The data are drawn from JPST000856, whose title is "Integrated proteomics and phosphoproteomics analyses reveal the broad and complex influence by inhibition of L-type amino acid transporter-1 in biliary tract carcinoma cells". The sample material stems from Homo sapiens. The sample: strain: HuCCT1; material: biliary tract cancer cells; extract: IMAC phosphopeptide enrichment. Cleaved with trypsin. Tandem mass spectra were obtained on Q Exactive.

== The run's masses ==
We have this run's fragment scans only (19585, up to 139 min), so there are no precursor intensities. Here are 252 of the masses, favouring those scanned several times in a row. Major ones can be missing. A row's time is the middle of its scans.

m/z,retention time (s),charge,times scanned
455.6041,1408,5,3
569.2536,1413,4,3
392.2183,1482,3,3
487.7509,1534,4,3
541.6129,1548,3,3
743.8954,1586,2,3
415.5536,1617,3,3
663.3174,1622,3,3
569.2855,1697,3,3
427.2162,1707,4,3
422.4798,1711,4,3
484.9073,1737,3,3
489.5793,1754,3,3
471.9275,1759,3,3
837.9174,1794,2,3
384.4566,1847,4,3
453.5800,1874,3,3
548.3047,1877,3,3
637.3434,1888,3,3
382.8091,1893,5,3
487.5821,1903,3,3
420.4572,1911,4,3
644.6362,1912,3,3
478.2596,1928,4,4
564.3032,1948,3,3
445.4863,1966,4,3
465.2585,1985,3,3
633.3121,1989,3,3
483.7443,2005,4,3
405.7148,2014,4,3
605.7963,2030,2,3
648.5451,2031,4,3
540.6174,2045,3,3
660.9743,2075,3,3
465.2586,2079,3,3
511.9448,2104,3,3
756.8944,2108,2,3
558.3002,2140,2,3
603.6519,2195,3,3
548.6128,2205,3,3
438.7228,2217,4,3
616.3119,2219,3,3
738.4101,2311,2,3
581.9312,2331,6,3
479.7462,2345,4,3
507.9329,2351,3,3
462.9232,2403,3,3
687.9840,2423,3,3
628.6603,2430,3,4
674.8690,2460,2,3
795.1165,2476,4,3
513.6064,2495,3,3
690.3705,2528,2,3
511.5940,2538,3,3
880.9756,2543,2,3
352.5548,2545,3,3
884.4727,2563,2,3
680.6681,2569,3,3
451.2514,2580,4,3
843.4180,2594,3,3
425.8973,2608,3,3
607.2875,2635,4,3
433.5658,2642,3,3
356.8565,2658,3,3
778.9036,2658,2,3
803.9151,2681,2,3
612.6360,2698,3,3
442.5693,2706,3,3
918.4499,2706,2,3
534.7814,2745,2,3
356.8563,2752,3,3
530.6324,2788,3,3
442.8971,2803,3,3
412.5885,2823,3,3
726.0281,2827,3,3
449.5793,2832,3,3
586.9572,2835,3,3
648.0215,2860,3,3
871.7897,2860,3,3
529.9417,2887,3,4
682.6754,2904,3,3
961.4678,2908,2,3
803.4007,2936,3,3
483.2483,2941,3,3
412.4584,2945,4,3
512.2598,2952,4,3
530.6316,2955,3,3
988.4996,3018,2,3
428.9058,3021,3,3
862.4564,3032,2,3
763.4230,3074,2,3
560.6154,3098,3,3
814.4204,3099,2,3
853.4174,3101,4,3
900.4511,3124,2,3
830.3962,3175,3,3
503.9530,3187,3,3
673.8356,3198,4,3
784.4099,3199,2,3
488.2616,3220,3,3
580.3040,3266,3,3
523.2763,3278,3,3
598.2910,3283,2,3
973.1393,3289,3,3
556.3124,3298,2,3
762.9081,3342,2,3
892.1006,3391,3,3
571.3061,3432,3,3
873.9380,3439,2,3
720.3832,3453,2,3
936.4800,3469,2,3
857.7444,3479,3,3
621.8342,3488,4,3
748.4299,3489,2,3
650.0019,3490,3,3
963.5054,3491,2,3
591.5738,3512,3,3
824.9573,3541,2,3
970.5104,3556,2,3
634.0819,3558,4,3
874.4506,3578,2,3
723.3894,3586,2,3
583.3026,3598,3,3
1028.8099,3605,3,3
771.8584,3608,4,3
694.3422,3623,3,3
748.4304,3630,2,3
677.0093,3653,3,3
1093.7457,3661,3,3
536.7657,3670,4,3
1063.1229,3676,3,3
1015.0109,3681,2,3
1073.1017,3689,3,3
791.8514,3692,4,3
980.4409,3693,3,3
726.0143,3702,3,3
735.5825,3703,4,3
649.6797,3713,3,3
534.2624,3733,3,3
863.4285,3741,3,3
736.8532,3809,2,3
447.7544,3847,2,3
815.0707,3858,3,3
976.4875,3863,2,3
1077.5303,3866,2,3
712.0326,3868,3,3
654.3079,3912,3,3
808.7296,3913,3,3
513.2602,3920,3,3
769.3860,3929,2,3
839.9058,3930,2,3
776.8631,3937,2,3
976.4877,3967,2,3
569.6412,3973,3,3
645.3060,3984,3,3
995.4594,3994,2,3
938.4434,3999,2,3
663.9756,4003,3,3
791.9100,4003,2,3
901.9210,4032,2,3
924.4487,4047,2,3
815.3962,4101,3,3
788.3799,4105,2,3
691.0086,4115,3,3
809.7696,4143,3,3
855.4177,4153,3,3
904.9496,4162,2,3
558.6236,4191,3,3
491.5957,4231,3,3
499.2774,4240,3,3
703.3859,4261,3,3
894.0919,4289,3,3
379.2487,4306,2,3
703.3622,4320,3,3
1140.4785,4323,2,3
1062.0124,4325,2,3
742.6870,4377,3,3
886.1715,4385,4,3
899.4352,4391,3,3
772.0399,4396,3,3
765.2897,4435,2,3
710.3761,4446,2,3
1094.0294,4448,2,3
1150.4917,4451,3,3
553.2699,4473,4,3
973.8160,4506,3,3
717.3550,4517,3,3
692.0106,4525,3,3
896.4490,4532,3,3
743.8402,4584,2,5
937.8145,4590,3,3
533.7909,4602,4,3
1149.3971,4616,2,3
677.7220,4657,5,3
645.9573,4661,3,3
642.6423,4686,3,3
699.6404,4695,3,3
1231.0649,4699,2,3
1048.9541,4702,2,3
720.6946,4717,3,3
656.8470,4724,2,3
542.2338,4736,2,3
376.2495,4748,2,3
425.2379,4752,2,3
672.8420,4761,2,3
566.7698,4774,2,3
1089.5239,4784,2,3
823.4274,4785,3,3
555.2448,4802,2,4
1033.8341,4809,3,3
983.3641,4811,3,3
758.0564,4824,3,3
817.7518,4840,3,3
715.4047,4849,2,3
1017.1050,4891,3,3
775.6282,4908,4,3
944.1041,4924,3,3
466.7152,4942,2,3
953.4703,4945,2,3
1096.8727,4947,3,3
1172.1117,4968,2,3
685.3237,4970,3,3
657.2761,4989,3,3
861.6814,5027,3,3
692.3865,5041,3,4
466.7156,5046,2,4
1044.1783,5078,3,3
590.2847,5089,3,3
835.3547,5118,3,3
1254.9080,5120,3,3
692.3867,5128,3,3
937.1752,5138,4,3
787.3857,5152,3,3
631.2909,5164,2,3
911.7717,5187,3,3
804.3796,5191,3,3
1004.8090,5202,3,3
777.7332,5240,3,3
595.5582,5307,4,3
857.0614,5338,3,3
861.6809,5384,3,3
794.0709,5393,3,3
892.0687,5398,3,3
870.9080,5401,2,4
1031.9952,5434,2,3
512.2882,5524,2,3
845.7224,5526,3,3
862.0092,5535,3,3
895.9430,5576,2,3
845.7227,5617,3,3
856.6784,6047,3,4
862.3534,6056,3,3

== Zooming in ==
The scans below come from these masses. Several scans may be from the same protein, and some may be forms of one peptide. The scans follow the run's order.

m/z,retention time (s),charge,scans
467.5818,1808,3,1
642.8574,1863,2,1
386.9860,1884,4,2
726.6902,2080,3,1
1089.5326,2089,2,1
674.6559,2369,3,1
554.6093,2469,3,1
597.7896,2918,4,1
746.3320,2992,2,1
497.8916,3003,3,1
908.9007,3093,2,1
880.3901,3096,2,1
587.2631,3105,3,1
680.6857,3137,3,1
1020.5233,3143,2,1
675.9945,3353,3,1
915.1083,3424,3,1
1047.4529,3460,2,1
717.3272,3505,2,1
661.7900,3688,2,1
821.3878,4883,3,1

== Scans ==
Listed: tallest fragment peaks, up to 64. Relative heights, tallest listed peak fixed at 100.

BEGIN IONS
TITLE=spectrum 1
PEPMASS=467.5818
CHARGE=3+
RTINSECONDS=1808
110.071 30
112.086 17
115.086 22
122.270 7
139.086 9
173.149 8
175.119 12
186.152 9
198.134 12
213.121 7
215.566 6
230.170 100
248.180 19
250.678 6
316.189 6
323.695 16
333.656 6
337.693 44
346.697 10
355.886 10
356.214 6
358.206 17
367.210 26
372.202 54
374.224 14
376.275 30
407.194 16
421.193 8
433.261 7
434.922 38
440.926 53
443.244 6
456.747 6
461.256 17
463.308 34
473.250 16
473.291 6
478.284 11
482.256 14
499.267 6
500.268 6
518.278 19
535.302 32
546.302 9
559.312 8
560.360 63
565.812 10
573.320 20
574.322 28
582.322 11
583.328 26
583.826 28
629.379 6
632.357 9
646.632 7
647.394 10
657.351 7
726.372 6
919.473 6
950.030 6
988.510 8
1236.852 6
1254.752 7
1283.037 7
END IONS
Sequences that fit: {"[TMT6plex]-GSSGRS[Phospho]PSK[TMT6plex]": 0.99}
Protein: Protein transport protein Sec61 subunit beta (SEC61B, P60468)
Peak assignments: 112.086: immonium R-NH3 | 230.170: cleaved tag | 337.693: b5^2 | 356.214: b2-H2O | 372.202: b6-H3PO4^2 | 374.224: b2 | 376.275: y1 | 421.193: b6^2 | 433.261: a3 | 434.922: precursor-H3PO4^3 | 443.244: b3-H2O | 461.256: b3 | 463.308: y2 | 500.268: b4-H2O | 518.278: b4 | 560.360: y3 | 629.379: y4-H3PO4 | 657.351: b5-NH3

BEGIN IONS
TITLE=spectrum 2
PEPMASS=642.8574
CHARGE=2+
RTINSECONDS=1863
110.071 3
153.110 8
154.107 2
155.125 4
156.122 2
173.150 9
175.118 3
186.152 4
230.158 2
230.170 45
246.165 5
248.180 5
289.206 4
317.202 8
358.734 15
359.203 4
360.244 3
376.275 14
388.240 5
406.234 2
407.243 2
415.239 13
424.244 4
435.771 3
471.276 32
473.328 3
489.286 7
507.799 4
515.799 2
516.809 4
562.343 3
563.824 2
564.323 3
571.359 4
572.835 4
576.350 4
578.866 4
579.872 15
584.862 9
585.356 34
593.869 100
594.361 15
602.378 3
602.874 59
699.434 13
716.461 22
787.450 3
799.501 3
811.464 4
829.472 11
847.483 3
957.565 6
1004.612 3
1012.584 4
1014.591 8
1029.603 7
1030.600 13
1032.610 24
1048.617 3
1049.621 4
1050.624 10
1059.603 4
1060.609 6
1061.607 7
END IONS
Sequences that fit: {"[TMT6plex]-SAT[Phospho]PSRK[TMT6plex]": 0.98}
Protein: Ran GTPase-activating protein 1 (RANGAP1, P46060)
Peak assignments: 230.170: cleaved tag | 289.206: a1 | 317.202: b1 | 358.734: y4^2 | 360.244: a2 | 376.275: y1 | 388.240: b2 | 406.234: b6-H3PO4^2 | 435.771: y6-H3PO4^2 | 471.276: b3-H3PO4 | 593.869: precursor-H3PO4^2 | 602.378: y3-NH3 | 699.434: y4-NH3 | 716.461: y4 | 799.501: y5-H3PO4 | 811.464: b6-H3PO4

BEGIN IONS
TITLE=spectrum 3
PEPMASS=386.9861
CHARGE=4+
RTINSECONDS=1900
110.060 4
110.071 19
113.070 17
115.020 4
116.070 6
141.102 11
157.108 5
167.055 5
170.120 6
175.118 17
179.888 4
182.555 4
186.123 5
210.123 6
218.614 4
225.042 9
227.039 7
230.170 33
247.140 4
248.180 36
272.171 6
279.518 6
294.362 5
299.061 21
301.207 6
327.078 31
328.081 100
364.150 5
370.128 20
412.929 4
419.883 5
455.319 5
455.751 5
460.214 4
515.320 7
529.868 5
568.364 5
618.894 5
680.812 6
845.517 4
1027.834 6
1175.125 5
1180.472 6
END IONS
Sequences that fit: unassigned

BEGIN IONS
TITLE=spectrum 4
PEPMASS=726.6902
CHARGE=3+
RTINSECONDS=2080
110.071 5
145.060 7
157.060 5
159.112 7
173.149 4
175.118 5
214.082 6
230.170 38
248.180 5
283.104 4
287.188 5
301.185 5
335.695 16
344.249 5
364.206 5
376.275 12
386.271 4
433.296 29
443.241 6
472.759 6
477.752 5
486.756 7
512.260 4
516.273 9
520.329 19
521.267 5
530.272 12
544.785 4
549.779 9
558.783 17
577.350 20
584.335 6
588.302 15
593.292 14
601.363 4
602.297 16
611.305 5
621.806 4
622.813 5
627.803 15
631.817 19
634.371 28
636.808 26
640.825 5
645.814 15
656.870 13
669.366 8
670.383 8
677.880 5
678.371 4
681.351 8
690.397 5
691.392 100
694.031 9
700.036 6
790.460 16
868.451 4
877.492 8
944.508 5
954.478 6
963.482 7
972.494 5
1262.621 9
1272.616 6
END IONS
Sequences that fit: {"[TMT6plex]-RTNS[Phospho]TGGSSGSSVGGGSGK[TMT6plex]": 0.95}
Protein: ELKS/Rab6-interacting/CAST family member 1 (ERC1, Q8IUD2)
Peak assignments: 145.060: internal GS | 230.170: cleaved tag | 301.185: b3^2 | 335.695: b4-H3PO4^2 | 376.275: y1 | 386.271: b1 | 433.296: y2 | 443.241: b7-H3PO4^2 | 486.756: b8-H3PO4^2 | 520.329: y3 | 530.272: b9-H3PO4^2 | 558.783: b10-H3PO4^2 | 577.350: y4 | 584.335: b3-NH3 | 601.363: b3 | 602.297: b11-H3PO4^2 | 634.371: y5 | 645.814: b12-H3PO4^2 | 670.383: b4-H3PO4 | 691.392: y6 | 694.031: precursor-H3PO4^3 | 790.460: y7 | 877.492: y8

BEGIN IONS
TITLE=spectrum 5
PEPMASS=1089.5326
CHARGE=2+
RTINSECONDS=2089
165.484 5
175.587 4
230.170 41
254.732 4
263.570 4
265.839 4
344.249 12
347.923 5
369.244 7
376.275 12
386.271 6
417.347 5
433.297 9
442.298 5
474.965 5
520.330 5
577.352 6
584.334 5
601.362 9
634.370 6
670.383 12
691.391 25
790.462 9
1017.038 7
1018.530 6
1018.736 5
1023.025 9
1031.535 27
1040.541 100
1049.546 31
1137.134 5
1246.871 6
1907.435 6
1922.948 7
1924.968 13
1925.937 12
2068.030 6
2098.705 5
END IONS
Sequences that fit: {"[TMT6plex]-RTNS[Phospho]TGGSSGSSVGGGSGK[TMT6plex]": 0.35, "[TMT6plex]-RTNSTGGS[Phospho]SGSSVGGGSGK[TMT6plex]": 0.15, "[TMT6plex]-RTNSTGGSS[Phospho]GSSVGGGSGK[TMT6plex]": 0.15, "[TMT6plex]-RTNSTGGSSGSS[Phospho]VGGGSGK[TMT6plex]": 0.15}
Protein: ELKS/Rab6-interacting/CAST family member 1 (ERC1, Q8IUD2), if the peptide is right
Peak assignments (first sequence): 230.170: cleaved tag | 376.275: y1 | 386.271: b1 | 433.297: y2 | 520.330: y3 | 577.352: y4 | 584.334: b3-NH3 | 601.362: b3 | 634.370: y5 | 670.383: b4-H3PO4 | 691.391: y6 | 790.462: y7 | 1040.541: precursor-H3PO4^2

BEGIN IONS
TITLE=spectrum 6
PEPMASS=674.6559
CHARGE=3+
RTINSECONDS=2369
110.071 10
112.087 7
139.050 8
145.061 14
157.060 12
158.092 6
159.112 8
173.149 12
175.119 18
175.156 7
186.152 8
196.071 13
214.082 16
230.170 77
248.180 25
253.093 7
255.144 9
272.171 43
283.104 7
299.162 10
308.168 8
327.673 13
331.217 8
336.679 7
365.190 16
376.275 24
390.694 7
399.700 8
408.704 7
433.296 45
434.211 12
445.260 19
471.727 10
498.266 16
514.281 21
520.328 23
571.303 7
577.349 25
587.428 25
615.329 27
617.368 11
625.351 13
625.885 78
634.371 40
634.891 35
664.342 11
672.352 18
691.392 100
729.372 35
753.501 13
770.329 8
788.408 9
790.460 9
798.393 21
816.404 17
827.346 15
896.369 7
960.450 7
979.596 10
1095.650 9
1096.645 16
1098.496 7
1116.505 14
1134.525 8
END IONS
Against scan 4, the neutral mass is about 156.10 Da lighter. Recurring here: that scan's y1, y2, y3, y4, y5, y6 and y7. Shifted by that mass: that scan's b3 to 445.260 (b2 here).
Sequences that fit: {"[TMT6plex]-TNS[Phospho]TGGSSGSSVGGGSGK[TMT6plex]": 0.90, "[TMT6plex]-TNST[Phospho]GGSSGSSVGGGSGK[TMT6plex]": 0.05}
Protein: ELKS/Rab6-interacting/CAST family member 1 (ERC1, Q8IUD2)
Peak assignments (first sequence): 230.170: cleaved tag | 331.217: b1 | 376.275: y1 | 433.296: y2 | 445.260: b2 | 514.281: b3-H3PO4 | 520.328: y3 | 577.349: y4 | 615.329: b4-H3PO4 | 634.371: y5 | 672.352: b5-H3PO4 | 691.392: y6 | 729.372: b6-H3PO4 | 770.329: b5 | 790.460: y7 | 816.404: b7-H3PO4 | 827.346: b6 | 896.369: b7-H2O | 960.450: b9-H3PO4 | 1134.525: b11-H3PO4

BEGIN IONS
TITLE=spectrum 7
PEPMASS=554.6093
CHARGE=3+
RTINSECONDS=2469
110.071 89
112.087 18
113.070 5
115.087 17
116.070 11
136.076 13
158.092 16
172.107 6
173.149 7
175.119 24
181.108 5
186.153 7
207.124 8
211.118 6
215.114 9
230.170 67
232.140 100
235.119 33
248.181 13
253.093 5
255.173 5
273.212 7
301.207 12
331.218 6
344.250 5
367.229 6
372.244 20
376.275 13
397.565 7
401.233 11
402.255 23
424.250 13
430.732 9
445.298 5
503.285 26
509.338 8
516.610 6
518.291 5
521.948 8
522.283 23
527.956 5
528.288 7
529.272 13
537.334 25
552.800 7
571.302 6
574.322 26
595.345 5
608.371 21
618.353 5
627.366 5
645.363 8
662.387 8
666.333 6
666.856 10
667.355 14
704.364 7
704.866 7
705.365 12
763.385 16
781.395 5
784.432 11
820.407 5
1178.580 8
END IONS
Sequences that fit: {"[TMT6plex]-AAMAARPHS[Phospho]IDGR": 0.99}
Protein: Heterogeneous nuclear ribonucleoproteins A2/B1 (HNRNPA2B1, P22626)
Peak assignments: 110.071: immonium H | 112.087: immonium R-NH3 | 158.092: y1-NH3 | 175.119: y1 | 207.124: internal PH-CO | 215.114: y2-NH3 | 230.170: cleaved tag | 232.140: y2 | 235.119: internal PH | 273.212: a1 | 301.207: b1 | 344.250: a2 | 372.244: b2 | 401.233: b6^2 | 503.285: b3 | 518.291: b8^2 | 521.948: precursor-H3PO4^3 | 529.272: y5-H3PO4 | 552.800: b9-H3PO4^2 | 574.322: b4 | 645.363: b5 | 666.333: y6-H3PO4 | 666.856: b11-H3PO4^2 | 667.355: b11-H3PO4^2+i | 763.385: y7-H3PO4 | 784.432: b6-NH3

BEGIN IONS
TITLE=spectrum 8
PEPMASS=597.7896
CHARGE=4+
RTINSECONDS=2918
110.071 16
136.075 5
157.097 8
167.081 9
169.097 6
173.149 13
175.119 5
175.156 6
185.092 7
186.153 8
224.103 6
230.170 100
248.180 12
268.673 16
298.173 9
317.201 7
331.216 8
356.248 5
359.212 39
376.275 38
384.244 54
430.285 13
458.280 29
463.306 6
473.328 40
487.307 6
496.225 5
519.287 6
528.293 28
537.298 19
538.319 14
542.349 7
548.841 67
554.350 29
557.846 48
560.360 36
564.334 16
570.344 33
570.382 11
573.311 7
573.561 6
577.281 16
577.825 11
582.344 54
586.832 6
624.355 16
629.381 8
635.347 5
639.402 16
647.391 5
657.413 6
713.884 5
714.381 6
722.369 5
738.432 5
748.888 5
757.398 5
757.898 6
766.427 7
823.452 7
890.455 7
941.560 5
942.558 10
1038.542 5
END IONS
Sequences that fit: {"[TMT6plex]-PGPTPSGTNVGSS[Phospho]GRS[Phospho]PSK[TMT6plex]": 0.25, "[TMT6plex]-PGPTPSGTNVGS[Phospho]SGRS[Phospho]PSK[TMT6plex]": 0.25, "[TMT6plex]-PGPTPSGT[Phospho]NVGS[Phospho]SGRSPSK[TMT6plex]": 0.15, "[TMT6plex]-PGPTPSGT[Phospho]NVGSSGRS[Phospho]PSK[TMT6plex]": 0.15}
Protein: Protein transport protein Sec61 subunit beta (SEC61B, P60468), if the peptide is right
Peak assignments (first sequence): 230.170: cleaved tag | 356.248: a2 | 376.275: y1 | 384.244: b2 | 463.306: y2 | 542.349: y3-H2O | 554.350: a4 | 560.360: y3 | 564.334: b4-H2O | 577.281: y9-H3PO4^2 | 582.344: b4 | 629.381: y4-H3PO4 | 738.432: a6 | 766.427: b6 | 823.452: b7 | 1038.542: b9

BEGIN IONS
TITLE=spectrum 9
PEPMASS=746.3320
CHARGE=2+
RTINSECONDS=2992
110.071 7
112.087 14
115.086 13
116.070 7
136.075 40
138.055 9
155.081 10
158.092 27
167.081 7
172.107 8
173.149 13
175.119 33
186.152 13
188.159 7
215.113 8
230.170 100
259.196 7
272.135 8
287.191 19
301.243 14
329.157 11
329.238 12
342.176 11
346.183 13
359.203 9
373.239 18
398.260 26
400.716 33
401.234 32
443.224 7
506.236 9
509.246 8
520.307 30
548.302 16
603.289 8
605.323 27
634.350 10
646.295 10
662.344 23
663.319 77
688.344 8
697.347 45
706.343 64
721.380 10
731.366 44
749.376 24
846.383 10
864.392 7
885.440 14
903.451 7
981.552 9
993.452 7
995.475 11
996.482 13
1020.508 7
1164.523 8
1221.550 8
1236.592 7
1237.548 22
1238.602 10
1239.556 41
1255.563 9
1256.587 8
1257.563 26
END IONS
Sequences that fit: {"[TMT6plex]-GNFGGS[Phospho]PGYGGGR": 0.99}
Protein: Heterogeneous nuclear ribonucleoproteins A2/B1 (HNRNPA2B1, P22626)
Peak assignments: 112.087: immonium R-NH3 | 136.075: immonium Y | 155.081: internal PG | 158.092: y1-NH3 | 175.119: y1 | 215.113: y2-NH3 | 230.170: cleaved tag | 259.196: a1 | 272.135: y3-NH3 | 287.191: b1 | 329.157: y4-NH3 | 346.183: y4 | 373.239: a2 | 401.234: b2 | 509.246: y5 | 520.307: a3 | 548.302: b3 | 605.323: b4 | 634.350: a5 | 646.295: y7-NH3 | 662.344: b5 | 663.319: y7 | 697.347: precursor-H3PO4^2 | 731.366: b6-H3PO4 | 846.383: y10-H3PO4 | 885.440: b8-H3PO4 | 993.452: y11-H3PO4

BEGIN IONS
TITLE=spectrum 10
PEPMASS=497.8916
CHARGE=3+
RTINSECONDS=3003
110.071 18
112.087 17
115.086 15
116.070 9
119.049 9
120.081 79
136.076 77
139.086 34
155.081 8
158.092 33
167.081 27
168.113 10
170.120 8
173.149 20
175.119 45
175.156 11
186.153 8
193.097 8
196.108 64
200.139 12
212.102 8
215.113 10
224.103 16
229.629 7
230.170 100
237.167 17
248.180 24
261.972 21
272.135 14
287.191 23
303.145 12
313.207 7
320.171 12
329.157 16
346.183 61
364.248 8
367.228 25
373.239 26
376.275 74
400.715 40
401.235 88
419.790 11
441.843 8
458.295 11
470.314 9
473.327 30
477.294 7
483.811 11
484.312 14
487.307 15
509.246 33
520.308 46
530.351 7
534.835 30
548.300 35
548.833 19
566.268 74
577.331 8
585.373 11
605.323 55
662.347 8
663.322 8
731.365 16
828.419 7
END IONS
Same neutral mass as scan 9, at another charge and at about the same time. Shared peaks include scan 9's b2, b3, b4, b5, y1, y4, y5 and y7.
Sequences that fit: {"[TMT6plex]-GNFGGS[Phospho]PGYGGGR": 0.99}
Protein: Heterogeneous nuclear ribonucleoproteins A2/B1 (HNRNPA2B1, P22626)
Peak assignments: 112.087: immonium R-NH3 | 120.081: immonium F | 136.076: immonium Y | 155.081: internal PG | 158.092: y1-NH3 | 175.119: y1 | 215.113: y2-NH3 | 230.170: cleaved tag | 272.135: y3-NH3 | 287.191: b1 | 329.157: y4-NH3 | 346.183: y4 | 373.239: a2 | 401.235: b2 | 509.246: y5 | 520.308: a3 | 548.300: b3 | 566.268: y6 | 577.331: a4 | 605.323: b4 | 662.347: b5 | 663.322: y7 | 731.365: b6-H3PO4 | 828.419: b7-H3PO4

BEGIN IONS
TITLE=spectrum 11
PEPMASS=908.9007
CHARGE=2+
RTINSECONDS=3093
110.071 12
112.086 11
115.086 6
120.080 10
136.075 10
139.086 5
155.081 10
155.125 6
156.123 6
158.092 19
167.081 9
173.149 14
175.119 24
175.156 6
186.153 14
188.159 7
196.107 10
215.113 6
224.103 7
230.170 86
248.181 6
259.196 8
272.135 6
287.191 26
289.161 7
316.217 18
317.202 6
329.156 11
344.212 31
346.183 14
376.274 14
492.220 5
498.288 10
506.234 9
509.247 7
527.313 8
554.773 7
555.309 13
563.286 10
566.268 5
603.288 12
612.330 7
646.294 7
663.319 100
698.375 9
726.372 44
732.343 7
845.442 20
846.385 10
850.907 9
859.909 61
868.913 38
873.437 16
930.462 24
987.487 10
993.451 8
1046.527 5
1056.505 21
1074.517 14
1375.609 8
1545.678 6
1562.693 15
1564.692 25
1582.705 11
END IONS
Against scan 10, this peptide measures about 325.13 Da heavier. Shared peaks include that scan's b1, y1, y4, y5, y6 and y7. Shifted by that mass: that scan's b2 to 726.372 (b7 here), b3 to 873.437 (b8 here), b4 to 930.462 (b9 here), b5 to 987.487 (b10 here).
Sequences that fit: {"[TMT6plex]-GGPGGGNFGGS[Phospho]PGYGGGR": 0.99}
Protein: Heterogeneous nuclear ribonucleoproteins A2/B1 (HNRNPA2B1, P22626)
Peak assignments: 112.086: immonium R-NH3 | 120.080: immonium F | 136.075: immonium Y | 155.081: internal GP | 158.092: y1-NH3 | 175.119: y1 | 215.113: y2-NH3 | 230.170: cleaved tag | 259.196: a1 | 272.135: y3-NH3 | 287.191: b1 | 289.161: y3 | 316.217: a2 | 329.156: y4-NH3 | 344.212: b2 | 346.183: y4 | 492.220: y5-NH3 | 498.288: b4 | 509.247: y5 | 527.313: a5 | 555.309: b5 | 566.268: y6 | 612.330: b6 | 646.294: y7-NH3 | 663.319: y7 | 698.375: a7 | 726.372: b7 | 732.343: y8-H3PO4 | 845.442: a8 | 846.385: y10-H3PO4 | 859.909: precursor-H3PO4^2 | 873.437: b8 | 930.462: b9 | 987.487: b10 | 993.451: y11-H3PO4 | 1056.505: b11-H3PO4 | 1375.609: y16-H3PO4

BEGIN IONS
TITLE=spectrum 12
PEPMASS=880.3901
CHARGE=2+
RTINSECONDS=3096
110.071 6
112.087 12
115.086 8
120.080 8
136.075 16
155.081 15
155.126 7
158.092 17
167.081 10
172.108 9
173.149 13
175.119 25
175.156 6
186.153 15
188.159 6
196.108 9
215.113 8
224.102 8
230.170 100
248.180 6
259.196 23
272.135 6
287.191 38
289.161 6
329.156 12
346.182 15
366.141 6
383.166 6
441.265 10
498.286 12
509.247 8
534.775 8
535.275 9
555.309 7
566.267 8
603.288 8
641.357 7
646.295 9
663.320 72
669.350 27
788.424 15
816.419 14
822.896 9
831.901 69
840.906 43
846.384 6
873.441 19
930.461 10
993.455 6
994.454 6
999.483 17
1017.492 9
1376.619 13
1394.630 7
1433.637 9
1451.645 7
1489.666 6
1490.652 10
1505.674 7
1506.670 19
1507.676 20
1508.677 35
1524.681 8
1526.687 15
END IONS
Compared with scan 11, the neutral mass is about 57.02 Da lighter. The peaks in common include scan 11's b1, y1, y3, y4, y5, y6 and y7. Shifted by that mass: that scan's b4 to 441.265 (b3 here), b5 to 498.286 (b4 here), b6 to 555.309 (b5 here), b7 to 669.350 (b6 here), b8 to 816.419 (b7 here).
Sequences that fit: {"[TMT6plex]-GPGGGNFGGS[Phospho]PGYGGGR": 0.99}
Protein: Heterogeneous nuclear ribonucleoproteins A2/B1 (HNRNPA2B1, P22626)
Peak assignments: 112.087: immonium R-NH3 | 120.080: immonium F | 136.075: immonium Y | 155.081: internal PG | 158.092: y1-NH3 | 175.119: y1 | 215.113: y2-NH3 | 230.170: cleaved tag | 259.196: a1 | 272.135: y3-NH3 | 287.191: b1 | 289.161: y3 | 329.156: y4-NH3 | 346.182: y4 | 383.166: internal PGGGN | 441.265: b3 | 498.286: b4 | 509.247: y5 | 555.309: b5 | 566.267: y6 | 641.357: a6 | 646.295: y7-NH3 | 663.320: y7 | 669.350: b6 | 788.424: a7 | 816.419: b7 | 846.384: y10-H3PO4 | 873.441: b8 | 930.461: b9 | 993.455: y11-H3PO4 | 994.454: y11-H3PO4+i | 999.483: b10-H3PO4

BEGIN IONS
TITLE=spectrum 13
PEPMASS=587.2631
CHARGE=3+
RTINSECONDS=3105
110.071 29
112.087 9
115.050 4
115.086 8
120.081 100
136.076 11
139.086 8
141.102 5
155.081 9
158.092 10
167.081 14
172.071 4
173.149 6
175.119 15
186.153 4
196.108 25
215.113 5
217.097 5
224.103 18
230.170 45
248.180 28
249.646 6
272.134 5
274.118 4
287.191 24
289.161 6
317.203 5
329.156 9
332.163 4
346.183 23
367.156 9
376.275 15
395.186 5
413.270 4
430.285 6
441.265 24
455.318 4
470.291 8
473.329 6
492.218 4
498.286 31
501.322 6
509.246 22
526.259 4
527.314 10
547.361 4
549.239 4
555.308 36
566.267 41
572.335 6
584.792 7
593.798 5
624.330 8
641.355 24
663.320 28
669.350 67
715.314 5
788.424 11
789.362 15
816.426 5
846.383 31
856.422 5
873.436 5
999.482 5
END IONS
Same neutral mass as scan 12, in a different charge state and at about the same time. The peaks in common include scan 12's b7, b8, y1, y3, y4, y5, y6 and y7.
Sequences that fit: {"[TMT6plex]-GPGGGNFGGS[Phospho]PGYGGGR": 0.99}
Protein: Heterogeneous nuclear ribonucleoproteins A2/B1 (HNRNPA2B1, P22626)
Peak assignments: 112.087: immonium R-NH3 | 115.050: internal GG | 120.081: immonium F | 136.076: immonium Y | 155.081: internal PG | 158.092: y1-NH3 | 172.071: internal GN | 175.119: y1 | 215.113: y2-NH3 | 230.170: cleaved tag | 272.134: y3-NH3 | 287.191: b1 | 289.161: y3 | 329.156: y4-NH3 | 332.163: y7^2 | 346.183: y4 | 395.186: y9-H3PO4^2 | 413.270: a3 | 441.265: b3 | 470.291: a4 | 492.218: y5-NH3 | 498.286: b4 | 509.246: y5 | 527.314: a5 | 549.239: y6-NH3 | 555.308: b5 | 566.267: y6 | 641.355: a6 | 663.320: y7 | 669.350: b6 | 788.424: a7 | 789.362: y9-H3PO4 | 816.426: b7 | 846.383: y10-H3PO4 | 873.436: b8 | 999.482: b10-H3PO4

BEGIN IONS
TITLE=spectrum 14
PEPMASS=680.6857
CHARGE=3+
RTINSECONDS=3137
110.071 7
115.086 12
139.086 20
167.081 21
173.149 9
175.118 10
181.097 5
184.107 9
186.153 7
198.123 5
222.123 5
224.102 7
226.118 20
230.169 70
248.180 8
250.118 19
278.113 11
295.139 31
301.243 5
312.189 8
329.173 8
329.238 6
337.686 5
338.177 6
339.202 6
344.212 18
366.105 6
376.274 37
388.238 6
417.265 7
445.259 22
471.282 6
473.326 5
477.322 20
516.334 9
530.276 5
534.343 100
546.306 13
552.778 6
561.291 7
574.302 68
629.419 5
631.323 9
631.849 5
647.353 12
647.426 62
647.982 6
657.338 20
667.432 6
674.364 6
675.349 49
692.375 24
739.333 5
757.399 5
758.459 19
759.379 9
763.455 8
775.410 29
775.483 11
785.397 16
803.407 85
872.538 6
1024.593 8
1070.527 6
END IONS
Sequences that fit: {"[TMT6plex]-NTETQPTS[Phospho]PQLGTK[TMT6plex]": 0.90, "[TMT6plex]-NTETQPT[Phospho]SPQLGTK[TMT6plex]": 0.05}
Protein: Isoform 2 of Bromodomain-containing protein 1 (BRD1, O95696-2)
Peak assignments (first sequence): 198.123: internal QP-CO | 226.118: internal QP | 230.169: cleaved tag | 339.202: internal PQL | 344.212: b1 | 366.105: internal PTS[Phospho] | 376.274: y1 | 417.265: a2 | 445.259: b2 | 471.282: y7-H3PO4^2 | 477.322: y2 | 516.334: y3-H2O | 534.343: y3 | 546.306: a3 | 574.302: b3 | 629.419: y4-H2O | 647.353: a4 | 647.426: y4 | 657.338: b4-H2O | 675.349: b4 | 758.459: y5-NH3 | 775.410: a5 | 775.483: y5 | 785.397: b5-H2O | 803.407: b5 | 872.538: y6 | 1070.527: b8-H3PO4

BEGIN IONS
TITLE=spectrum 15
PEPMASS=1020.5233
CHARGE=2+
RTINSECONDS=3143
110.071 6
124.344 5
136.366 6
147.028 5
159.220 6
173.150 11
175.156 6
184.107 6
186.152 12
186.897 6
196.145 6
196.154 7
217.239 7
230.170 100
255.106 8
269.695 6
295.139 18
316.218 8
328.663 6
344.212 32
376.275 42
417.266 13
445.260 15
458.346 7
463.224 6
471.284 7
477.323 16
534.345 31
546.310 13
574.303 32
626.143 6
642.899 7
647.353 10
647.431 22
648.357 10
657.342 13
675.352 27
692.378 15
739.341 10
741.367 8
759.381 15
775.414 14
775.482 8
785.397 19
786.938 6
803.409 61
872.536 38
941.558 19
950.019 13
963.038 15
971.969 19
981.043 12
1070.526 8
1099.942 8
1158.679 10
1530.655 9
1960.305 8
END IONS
The same neutral mass as scan 14, at another charge and at about the same time. The peaks in common include scan 14's b4, b5, y1, y2, y3, y4, y5 and y6.
Sequences that fit: {"[TMT6plex]-NTETQPTS[Phospho]PQLGTK[TMT6plex]": 0.98}
Protein: Isoform 2 of Bromodomain-containing protein 1 (BRD1, O95696-2)
Peak assignments: 230.170: cleaved tag | 316.218: a1 | 344.212: b1 | 376.275: y1 | 417.266: a2 | 445.260: b2 | 471.284: y7-H3PO4^2 | 477.323: y2 | 534.345: y3 | 546.310: a3 | 574.303: b3 | 647.353: a4 | 647.431: y4 | 657.342: b4-H2O | 675.352: b4 | 775.414: a5 | 775.482: y5 | 785.397: b5-H2O | 803.409: b5 | 872.536: y6 | 941.558: y7-H3PO4 | 1070.526: b8-H3PO4

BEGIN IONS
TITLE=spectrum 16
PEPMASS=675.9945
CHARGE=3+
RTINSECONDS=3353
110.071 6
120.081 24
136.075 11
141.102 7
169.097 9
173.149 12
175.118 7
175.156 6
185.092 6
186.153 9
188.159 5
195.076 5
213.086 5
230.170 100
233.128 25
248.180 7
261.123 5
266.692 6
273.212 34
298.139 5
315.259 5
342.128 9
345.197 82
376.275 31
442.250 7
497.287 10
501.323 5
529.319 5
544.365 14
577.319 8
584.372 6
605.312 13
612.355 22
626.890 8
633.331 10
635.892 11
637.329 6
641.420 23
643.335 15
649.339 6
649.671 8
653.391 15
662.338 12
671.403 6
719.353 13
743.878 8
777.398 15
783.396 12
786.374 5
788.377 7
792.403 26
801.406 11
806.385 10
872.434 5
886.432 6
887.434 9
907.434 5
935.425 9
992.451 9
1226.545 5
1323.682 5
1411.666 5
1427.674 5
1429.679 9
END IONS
Sequences that fit: {"[TMT6plex]-DPYGGSEGTFSS[Phospho]RK[TMT6plex]": 0.45, "[TMT6plex]-DPYGGSEGTFS[Phospho]SRK[TMT6plex]": 0.30, "[TMT6plex]-DPYGGSEGT[Phospho]FSSRK[TMT6plex]": 0.20}
Protein: MARVEL domain-containing protein 2 (MARVELD2, Q8N4S9)
Peak assignments (first sequence): 120.081: immonium F | 136.075: immonium Y | 230.170: cleaved tag | 266.692: y2^2 | 345.197: b1 | 376.275: y1 | 442.250: b2 | 497.287: y7-H3PO4^2 | 577.319: a3 | 605.312: b3 | 643.335: precursor-H3PO4^3 | 662.338: b4 | 719.353: b5 | 743.878: y12-H3PO4^2 | 788.377: b6-H2O | 792.403: y13-H3PO4^2 | 806.385: b6 | 907.434: a7 | 935.425: b7 | 992.451: b8 | 1323.682: y11-H3PO4

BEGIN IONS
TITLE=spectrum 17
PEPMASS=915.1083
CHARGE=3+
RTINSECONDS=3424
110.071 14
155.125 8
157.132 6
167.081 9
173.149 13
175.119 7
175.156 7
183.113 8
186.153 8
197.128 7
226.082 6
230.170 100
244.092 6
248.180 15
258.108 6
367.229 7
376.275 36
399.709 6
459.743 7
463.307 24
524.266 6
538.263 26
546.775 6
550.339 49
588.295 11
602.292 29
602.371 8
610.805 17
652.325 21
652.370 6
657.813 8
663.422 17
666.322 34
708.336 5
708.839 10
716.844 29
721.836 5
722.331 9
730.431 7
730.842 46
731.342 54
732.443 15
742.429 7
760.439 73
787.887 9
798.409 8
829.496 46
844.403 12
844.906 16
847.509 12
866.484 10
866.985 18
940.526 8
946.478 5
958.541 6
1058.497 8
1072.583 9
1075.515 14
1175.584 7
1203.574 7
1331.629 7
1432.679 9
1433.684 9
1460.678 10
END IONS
Sequences that fit: {"[TMT6plex]-HREYMEQQEINEPS[Phospho]LSSK[TMT6plex]": 0.99}
Protein: MARVEL domain-containing protein 2 (MARVELD2, Q8N4S9)
Peak assignments: 110.071: immonium H | 226.082: internal NE-H2O | 230.170: cleaved tag | 244.092: internal NE | 258.108: internal EQ | 367.229: b1 | 376.275: y1 | 399.709: b4-NH3^2 | 463.307: y2 | 538.263: b6^2 | 550.339: y3 | 602.292: b7^2 | 652.370: b3 | 657.813: b8-NH3^2 | 663.422: y4 | 666.322: b8^2 | 721.836: b9-H2O^2 | 722.331: b9-NH3^2 | 730.842: b9^2 | 731.342: b9^2+i | 732.443: y5-H3PO4 | 798.409: b4-NH3 | 829.496: y6-H3PO4 | 844.403: b11^2 | 844.906: b11^2+i | 946.478: b5 | 958.541: y7-H3PO4 | 1058.497: b6-NH3 | 1072.583: y8-H3PO4 | 1075.515: b6 | 1175.584: a7 | 1203.574: b7 | 1331.629: b8 | 1432.679: a9 | 1433.684: a9+i | 1460.678: b9

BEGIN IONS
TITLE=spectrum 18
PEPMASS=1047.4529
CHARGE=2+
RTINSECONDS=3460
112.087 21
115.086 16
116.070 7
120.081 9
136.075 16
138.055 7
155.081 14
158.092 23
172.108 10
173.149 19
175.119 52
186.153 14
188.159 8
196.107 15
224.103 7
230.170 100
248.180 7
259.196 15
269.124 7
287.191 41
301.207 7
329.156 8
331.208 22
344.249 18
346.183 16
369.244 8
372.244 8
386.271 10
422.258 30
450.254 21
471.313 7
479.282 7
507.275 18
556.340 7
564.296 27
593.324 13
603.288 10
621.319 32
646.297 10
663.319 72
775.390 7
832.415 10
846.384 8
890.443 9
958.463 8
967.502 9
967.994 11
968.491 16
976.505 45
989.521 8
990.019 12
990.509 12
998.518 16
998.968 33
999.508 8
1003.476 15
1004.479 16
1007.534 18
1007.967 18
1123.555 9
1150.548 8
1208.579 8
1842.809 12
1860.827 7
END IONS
Compared with scan 11, this peptide measures about 277.10 Da heavier. The peaks in common include that scan's b1, y1, y4 and y7. Moved by the same mass: scan 11's b2 to 621.319 (b5 here), b4 to 775.390 (b7 here), b5 to 832.415 (b8 here), b7 to 1003.476 (b10 here), b8 to 1150.548 (b11 here).
Sequences that fit: {"[TMT6plex]-GYGGGPGGGNFGGS[Phospho]PGYGGGR": 0.99}
Protein: Heterogeneous nuclear ribonucleoproteins A2/B1 (HNRNPA2B1, P22626)
Peak assignments: 112.087: immonium R-NH3 | 120.081: immonium F | 136.075: immonium Y | 155.081: internal GP | 158.092: y1-NH3 | 175.119: y1 | 230.170: cleaved tag | 259.196: a1 | 269.124: internal GGGP | 287.191: b1 | 329.156: y4-NH3 | 346.183: y4 | 422.258: a2 | 450.254: b2 | 479.282: a3 | 507.275: b3 | 564.296: b4 | 593.324: a5 | 621.319: b5 | 646.297: y7-NH3 | 663.319: y7 | 775.390: b7 | 832.415: b8 | 846.384: y10-H3PO4 | 1003.476: b10 | 1004.479: b10+i | 1150.548: b11

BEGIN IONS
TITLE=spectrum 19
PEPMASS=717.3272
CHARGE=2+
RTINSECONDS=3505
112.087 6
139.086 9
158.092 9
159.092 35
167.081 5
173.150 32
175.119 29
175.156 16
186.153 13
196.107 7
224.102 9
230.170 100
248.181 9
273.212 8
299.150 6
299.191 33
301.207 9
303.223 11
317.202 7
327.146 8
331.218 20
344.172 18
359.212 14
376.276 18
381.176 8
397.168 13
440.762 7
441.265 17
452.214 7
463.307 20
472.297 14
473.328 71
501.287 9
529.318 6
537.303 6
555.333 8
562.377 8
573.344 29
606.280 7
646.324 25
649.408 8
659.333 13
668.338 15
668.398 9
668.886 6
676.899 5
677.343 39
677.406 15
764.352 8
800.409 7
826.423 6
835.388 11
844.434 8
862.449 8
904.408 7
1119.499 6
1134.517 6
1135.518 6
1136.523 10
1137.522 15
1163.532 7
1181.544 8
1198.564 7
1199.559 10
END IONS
Sequences that fit: {"[TMT6plex]-TTS[Phospho]AGTGGMWR": 0.85, "[TMT6plex]-TT[Phospho]SAGTGGMWR": 0.10}
Protein: Protein transport protein Sec61 subunit beta (SEC61B, P60468)
Peak assignments (first sequence): 112.087: immonium R-NH3 | 158.092: y1-NH3 | 159.092: immonium W | 175.119: y1 | 230.170: cleaved tag | 303.223: a1 | 331.218: b1 | 344.172: y2-NH3 | 501.287: b3-H3PO4 | 606.280: y5 | 668.338: precursor-H3PO4^2 | 764.352: y7 | 835.388: y8 | 844.434: b8-H3PO4 | 904.408: y9-H3PO4

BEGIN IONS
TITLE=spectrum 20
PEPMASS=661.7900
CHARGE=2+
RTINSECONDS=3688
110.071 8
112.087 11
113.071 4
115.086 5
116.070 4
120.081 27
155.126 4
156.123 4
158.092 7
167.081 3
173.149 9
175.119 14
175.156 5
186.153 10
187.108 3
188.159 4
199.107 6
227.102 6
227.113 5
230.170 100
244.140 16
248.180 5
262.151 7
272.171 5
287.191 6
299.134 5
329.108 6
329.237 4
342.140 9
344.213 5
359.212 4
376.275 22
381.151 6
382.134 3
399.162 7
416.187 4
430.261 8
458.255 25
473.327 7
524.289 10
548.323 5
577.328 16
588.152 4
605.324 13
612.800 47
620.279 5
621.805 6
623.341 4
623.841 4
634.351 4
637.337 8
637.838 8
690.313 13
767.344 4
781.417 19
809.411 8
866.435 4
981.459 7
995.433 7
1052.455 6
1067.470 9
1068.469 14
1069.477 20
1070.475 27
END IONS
Sequences that fit: {"[TMT6plex]-GGNFGFGDS[Phospho]R": 0.99}
Protein: Heterogeneous nuclear ribonucleoproteins A2/B1 (HNRNPA2B1, P22626)
Peak assignments: 112.087: immonium R-NH3 | 120.081: immonium F | 158.092: y1-NH3 | 175.119: y1 | 230.170: cleaved tag | 244.140: y2-H3PO4 | 287.191: b1 | 344.213: b2 | 416.187: y4-H3PO4 | 430.261: a3 | 458.255: b3 | 577.328: a4 | 605.324: b4 | 612.800: precursor-H3PO4^2 | 620.279: y6-H3PO4 | 767.344: y7-H3PO4 | 781.417: a6 | 809.411: b6 | 866.435: b7 | 981.459: b8

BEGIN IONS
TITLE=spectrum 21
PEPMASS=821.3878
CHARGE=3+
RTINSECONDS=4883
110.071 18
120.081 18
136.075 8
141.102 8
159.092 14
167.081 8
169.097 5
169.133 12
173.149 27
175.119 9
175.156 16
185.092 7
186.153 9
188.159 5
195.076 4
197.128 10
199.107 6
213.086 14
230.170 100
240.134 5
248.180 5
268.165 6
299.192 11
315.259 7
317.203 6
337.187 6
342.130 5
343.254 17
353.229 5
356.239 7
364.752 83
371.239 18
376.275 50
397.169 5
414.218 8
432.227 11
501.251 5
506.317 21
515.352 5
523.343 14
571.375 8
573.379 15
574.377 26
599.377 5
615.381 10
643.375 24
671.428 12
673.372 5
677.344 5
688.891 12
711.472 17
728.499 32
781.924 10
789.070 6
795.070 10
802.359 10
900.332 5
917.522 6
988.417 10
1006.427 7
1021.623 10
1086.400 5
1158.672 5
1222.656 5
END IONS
Sequences that fit: {"[TMT6plex]-SDS[Phospho]WDADAFSVEDPVRK[TMT6plex]": 0.85, "[TMT6plex]-S[Phospho]DSWDADAFSVEDPVRK[TMT6plex]": 0.10}
Protein: Eukaryotic translation initiation factor 3 subunit J (EIF3J, O75822)
Peak assignments (first sequence): 120.081: immonium F | 159.092: immonium W | 230.170: cleaved tag | 317.203: b1 | 342.130: internal EDP | 353.229: internal PVR | 356.239: y4-NH3^2 | 364.752: y4^2 | 376.275: y1 | 414.218: b2-H2O | 432.227: b2 | 501.251: b3-H3PO4 | 515.352: y2-NH3 | 688.891: y10^2 | 711.472: y4-NH3 | 728.499: y4 | 781.924: y12^2 | 802.359: b5-H3PO4 | 900.332: b5 | 988.417: b7-H3PO4 | 1086.400: b7 | 1158.672: y8

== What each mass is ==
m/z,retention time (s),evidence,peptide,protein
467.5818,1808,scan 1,[TMT6plex]-GSSGRS[Phospho]PSK[TMT6plex],SEC61B
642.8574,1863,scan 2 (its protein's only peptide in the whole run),[TMT6plex]-SAT[Phospho]PSRK[TMT6plex],RANGAP1 (rests on one peptide)
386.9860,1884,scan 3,unassigned,-
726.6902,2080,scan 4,[TMT6plex]-RTNS[Phospho]TGGSSGSSVGGGSGK[TMT6plex],ERC1
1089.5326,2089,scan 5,[TMT6plex]-RTNS[Phospho]TGGSSGSSVGGGSGK[TMT6plex] (only a guess),"ERC1, if the peptide is right"
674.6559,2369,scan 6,[TMT6plex]-TNS[Phospho]TGGSSGSSVGGGSGK[TMT6plex] (site uncertain),ERC1
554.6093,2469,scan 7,[TMT6plex]-AAMAARPHS[Phospho]IDGR,HNRNPA2B1
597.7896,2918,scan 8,[TMT6plex]-PGPTPSGTNVGSS[Phospho]GRS[Phospho]PSK[TMT6plex] (only a guess),"SEC61B, if the peptide is right"
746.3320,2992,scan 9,[TMT6plex]-GNFGGS[Phospho]PGYGGGR,HNRNPA2B1
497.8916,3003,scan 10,[TMT6plex]-GNFGGS[Phospho]PGYGGGR,HNRNPA2B1
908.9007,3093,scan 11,[TMT6plex]-GGPGGGNFGGS[Phospho]PGYGGGR,HNRNPA2B1
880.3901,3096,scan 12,[TMT6plex]-GPGGGNFGGS[Phospho]PGYGGGR,HNRNPA2B1
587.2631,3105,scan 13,[TMT6plex]-GPGGGNFGGS[Phospho]PGYGGGR,HNRNPA2B1
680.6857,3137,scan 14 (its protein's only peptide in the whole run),[TMT6plex]-NTETQPTS[Phospho]PQLGTK[TMT6plex] (site uncertain),BRD1 (rests on one peptide)
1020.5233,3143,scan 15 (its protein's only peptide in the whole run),[TMT6plex]-NTETQPTS[Phospho]PQLGTK[TMT6plex],BRD1 (rests on one peptide)
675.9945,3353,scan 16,[TMT6plex]-DPYGGSEGTFSS[Phospho]RK[TMT6plex] (site uncertain),MARVELD2
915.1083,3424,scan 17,[TMT6plex]-HREYMEQQEINEPS[Phospho]LSSK[TMT6plex],MARVELD2
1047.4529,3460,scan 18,[TMT6plex]-GYGGGPGGGNFGGS[Phospho]PGYGGGR,HNRNPA2B1
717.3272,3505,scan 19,[TMT6plex]-TTS[Phospho]AGTGGMWR (site uncertain),SEC61B
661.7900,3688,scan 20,[TMT6plex]-GGNFGFGDS[Phospho]R,HNRNPA2B1
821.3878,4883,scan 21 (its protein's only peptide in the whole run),[TMT6plex]-SDS[Phospho]WDADAFSVEDPVRK[TMT6plex] (site uncertain),EIF3J (rests on one peptide)

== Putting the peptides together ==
- Scans 1 and 19: 2 peptides of Protein transport protein Sec61 subunit beta (SEC61B, P60468). These scans cover residues 12-20 and 47-57 of its 96 residues. Scan 8 may belong here too.
- Scans 4 and 6: 2 peptides of ELKS/Rab6-interacting/CAST family member 1 (ERC1, Q8IUD2). These scans cover residues 34-52 of its 1116 residues. Scan 5 may belong here too.
- Scans 7, 9, 10, 11, 12, 13, 18 and 20: 6 peptides of Heterogeneous nuclear ribonucleoproteins A2/B1 (HNRNPA2B1, P22626). These scans cover residues 77-89, 204-213 and 246-266 of its 353 residues.
- Scans 16 and 17: 2 peptides of MARVEL domain-containing protein 2 (MARVELD2, Q8N4S9). These scans cover residues 135-148 and 374-391 of its 558 residues.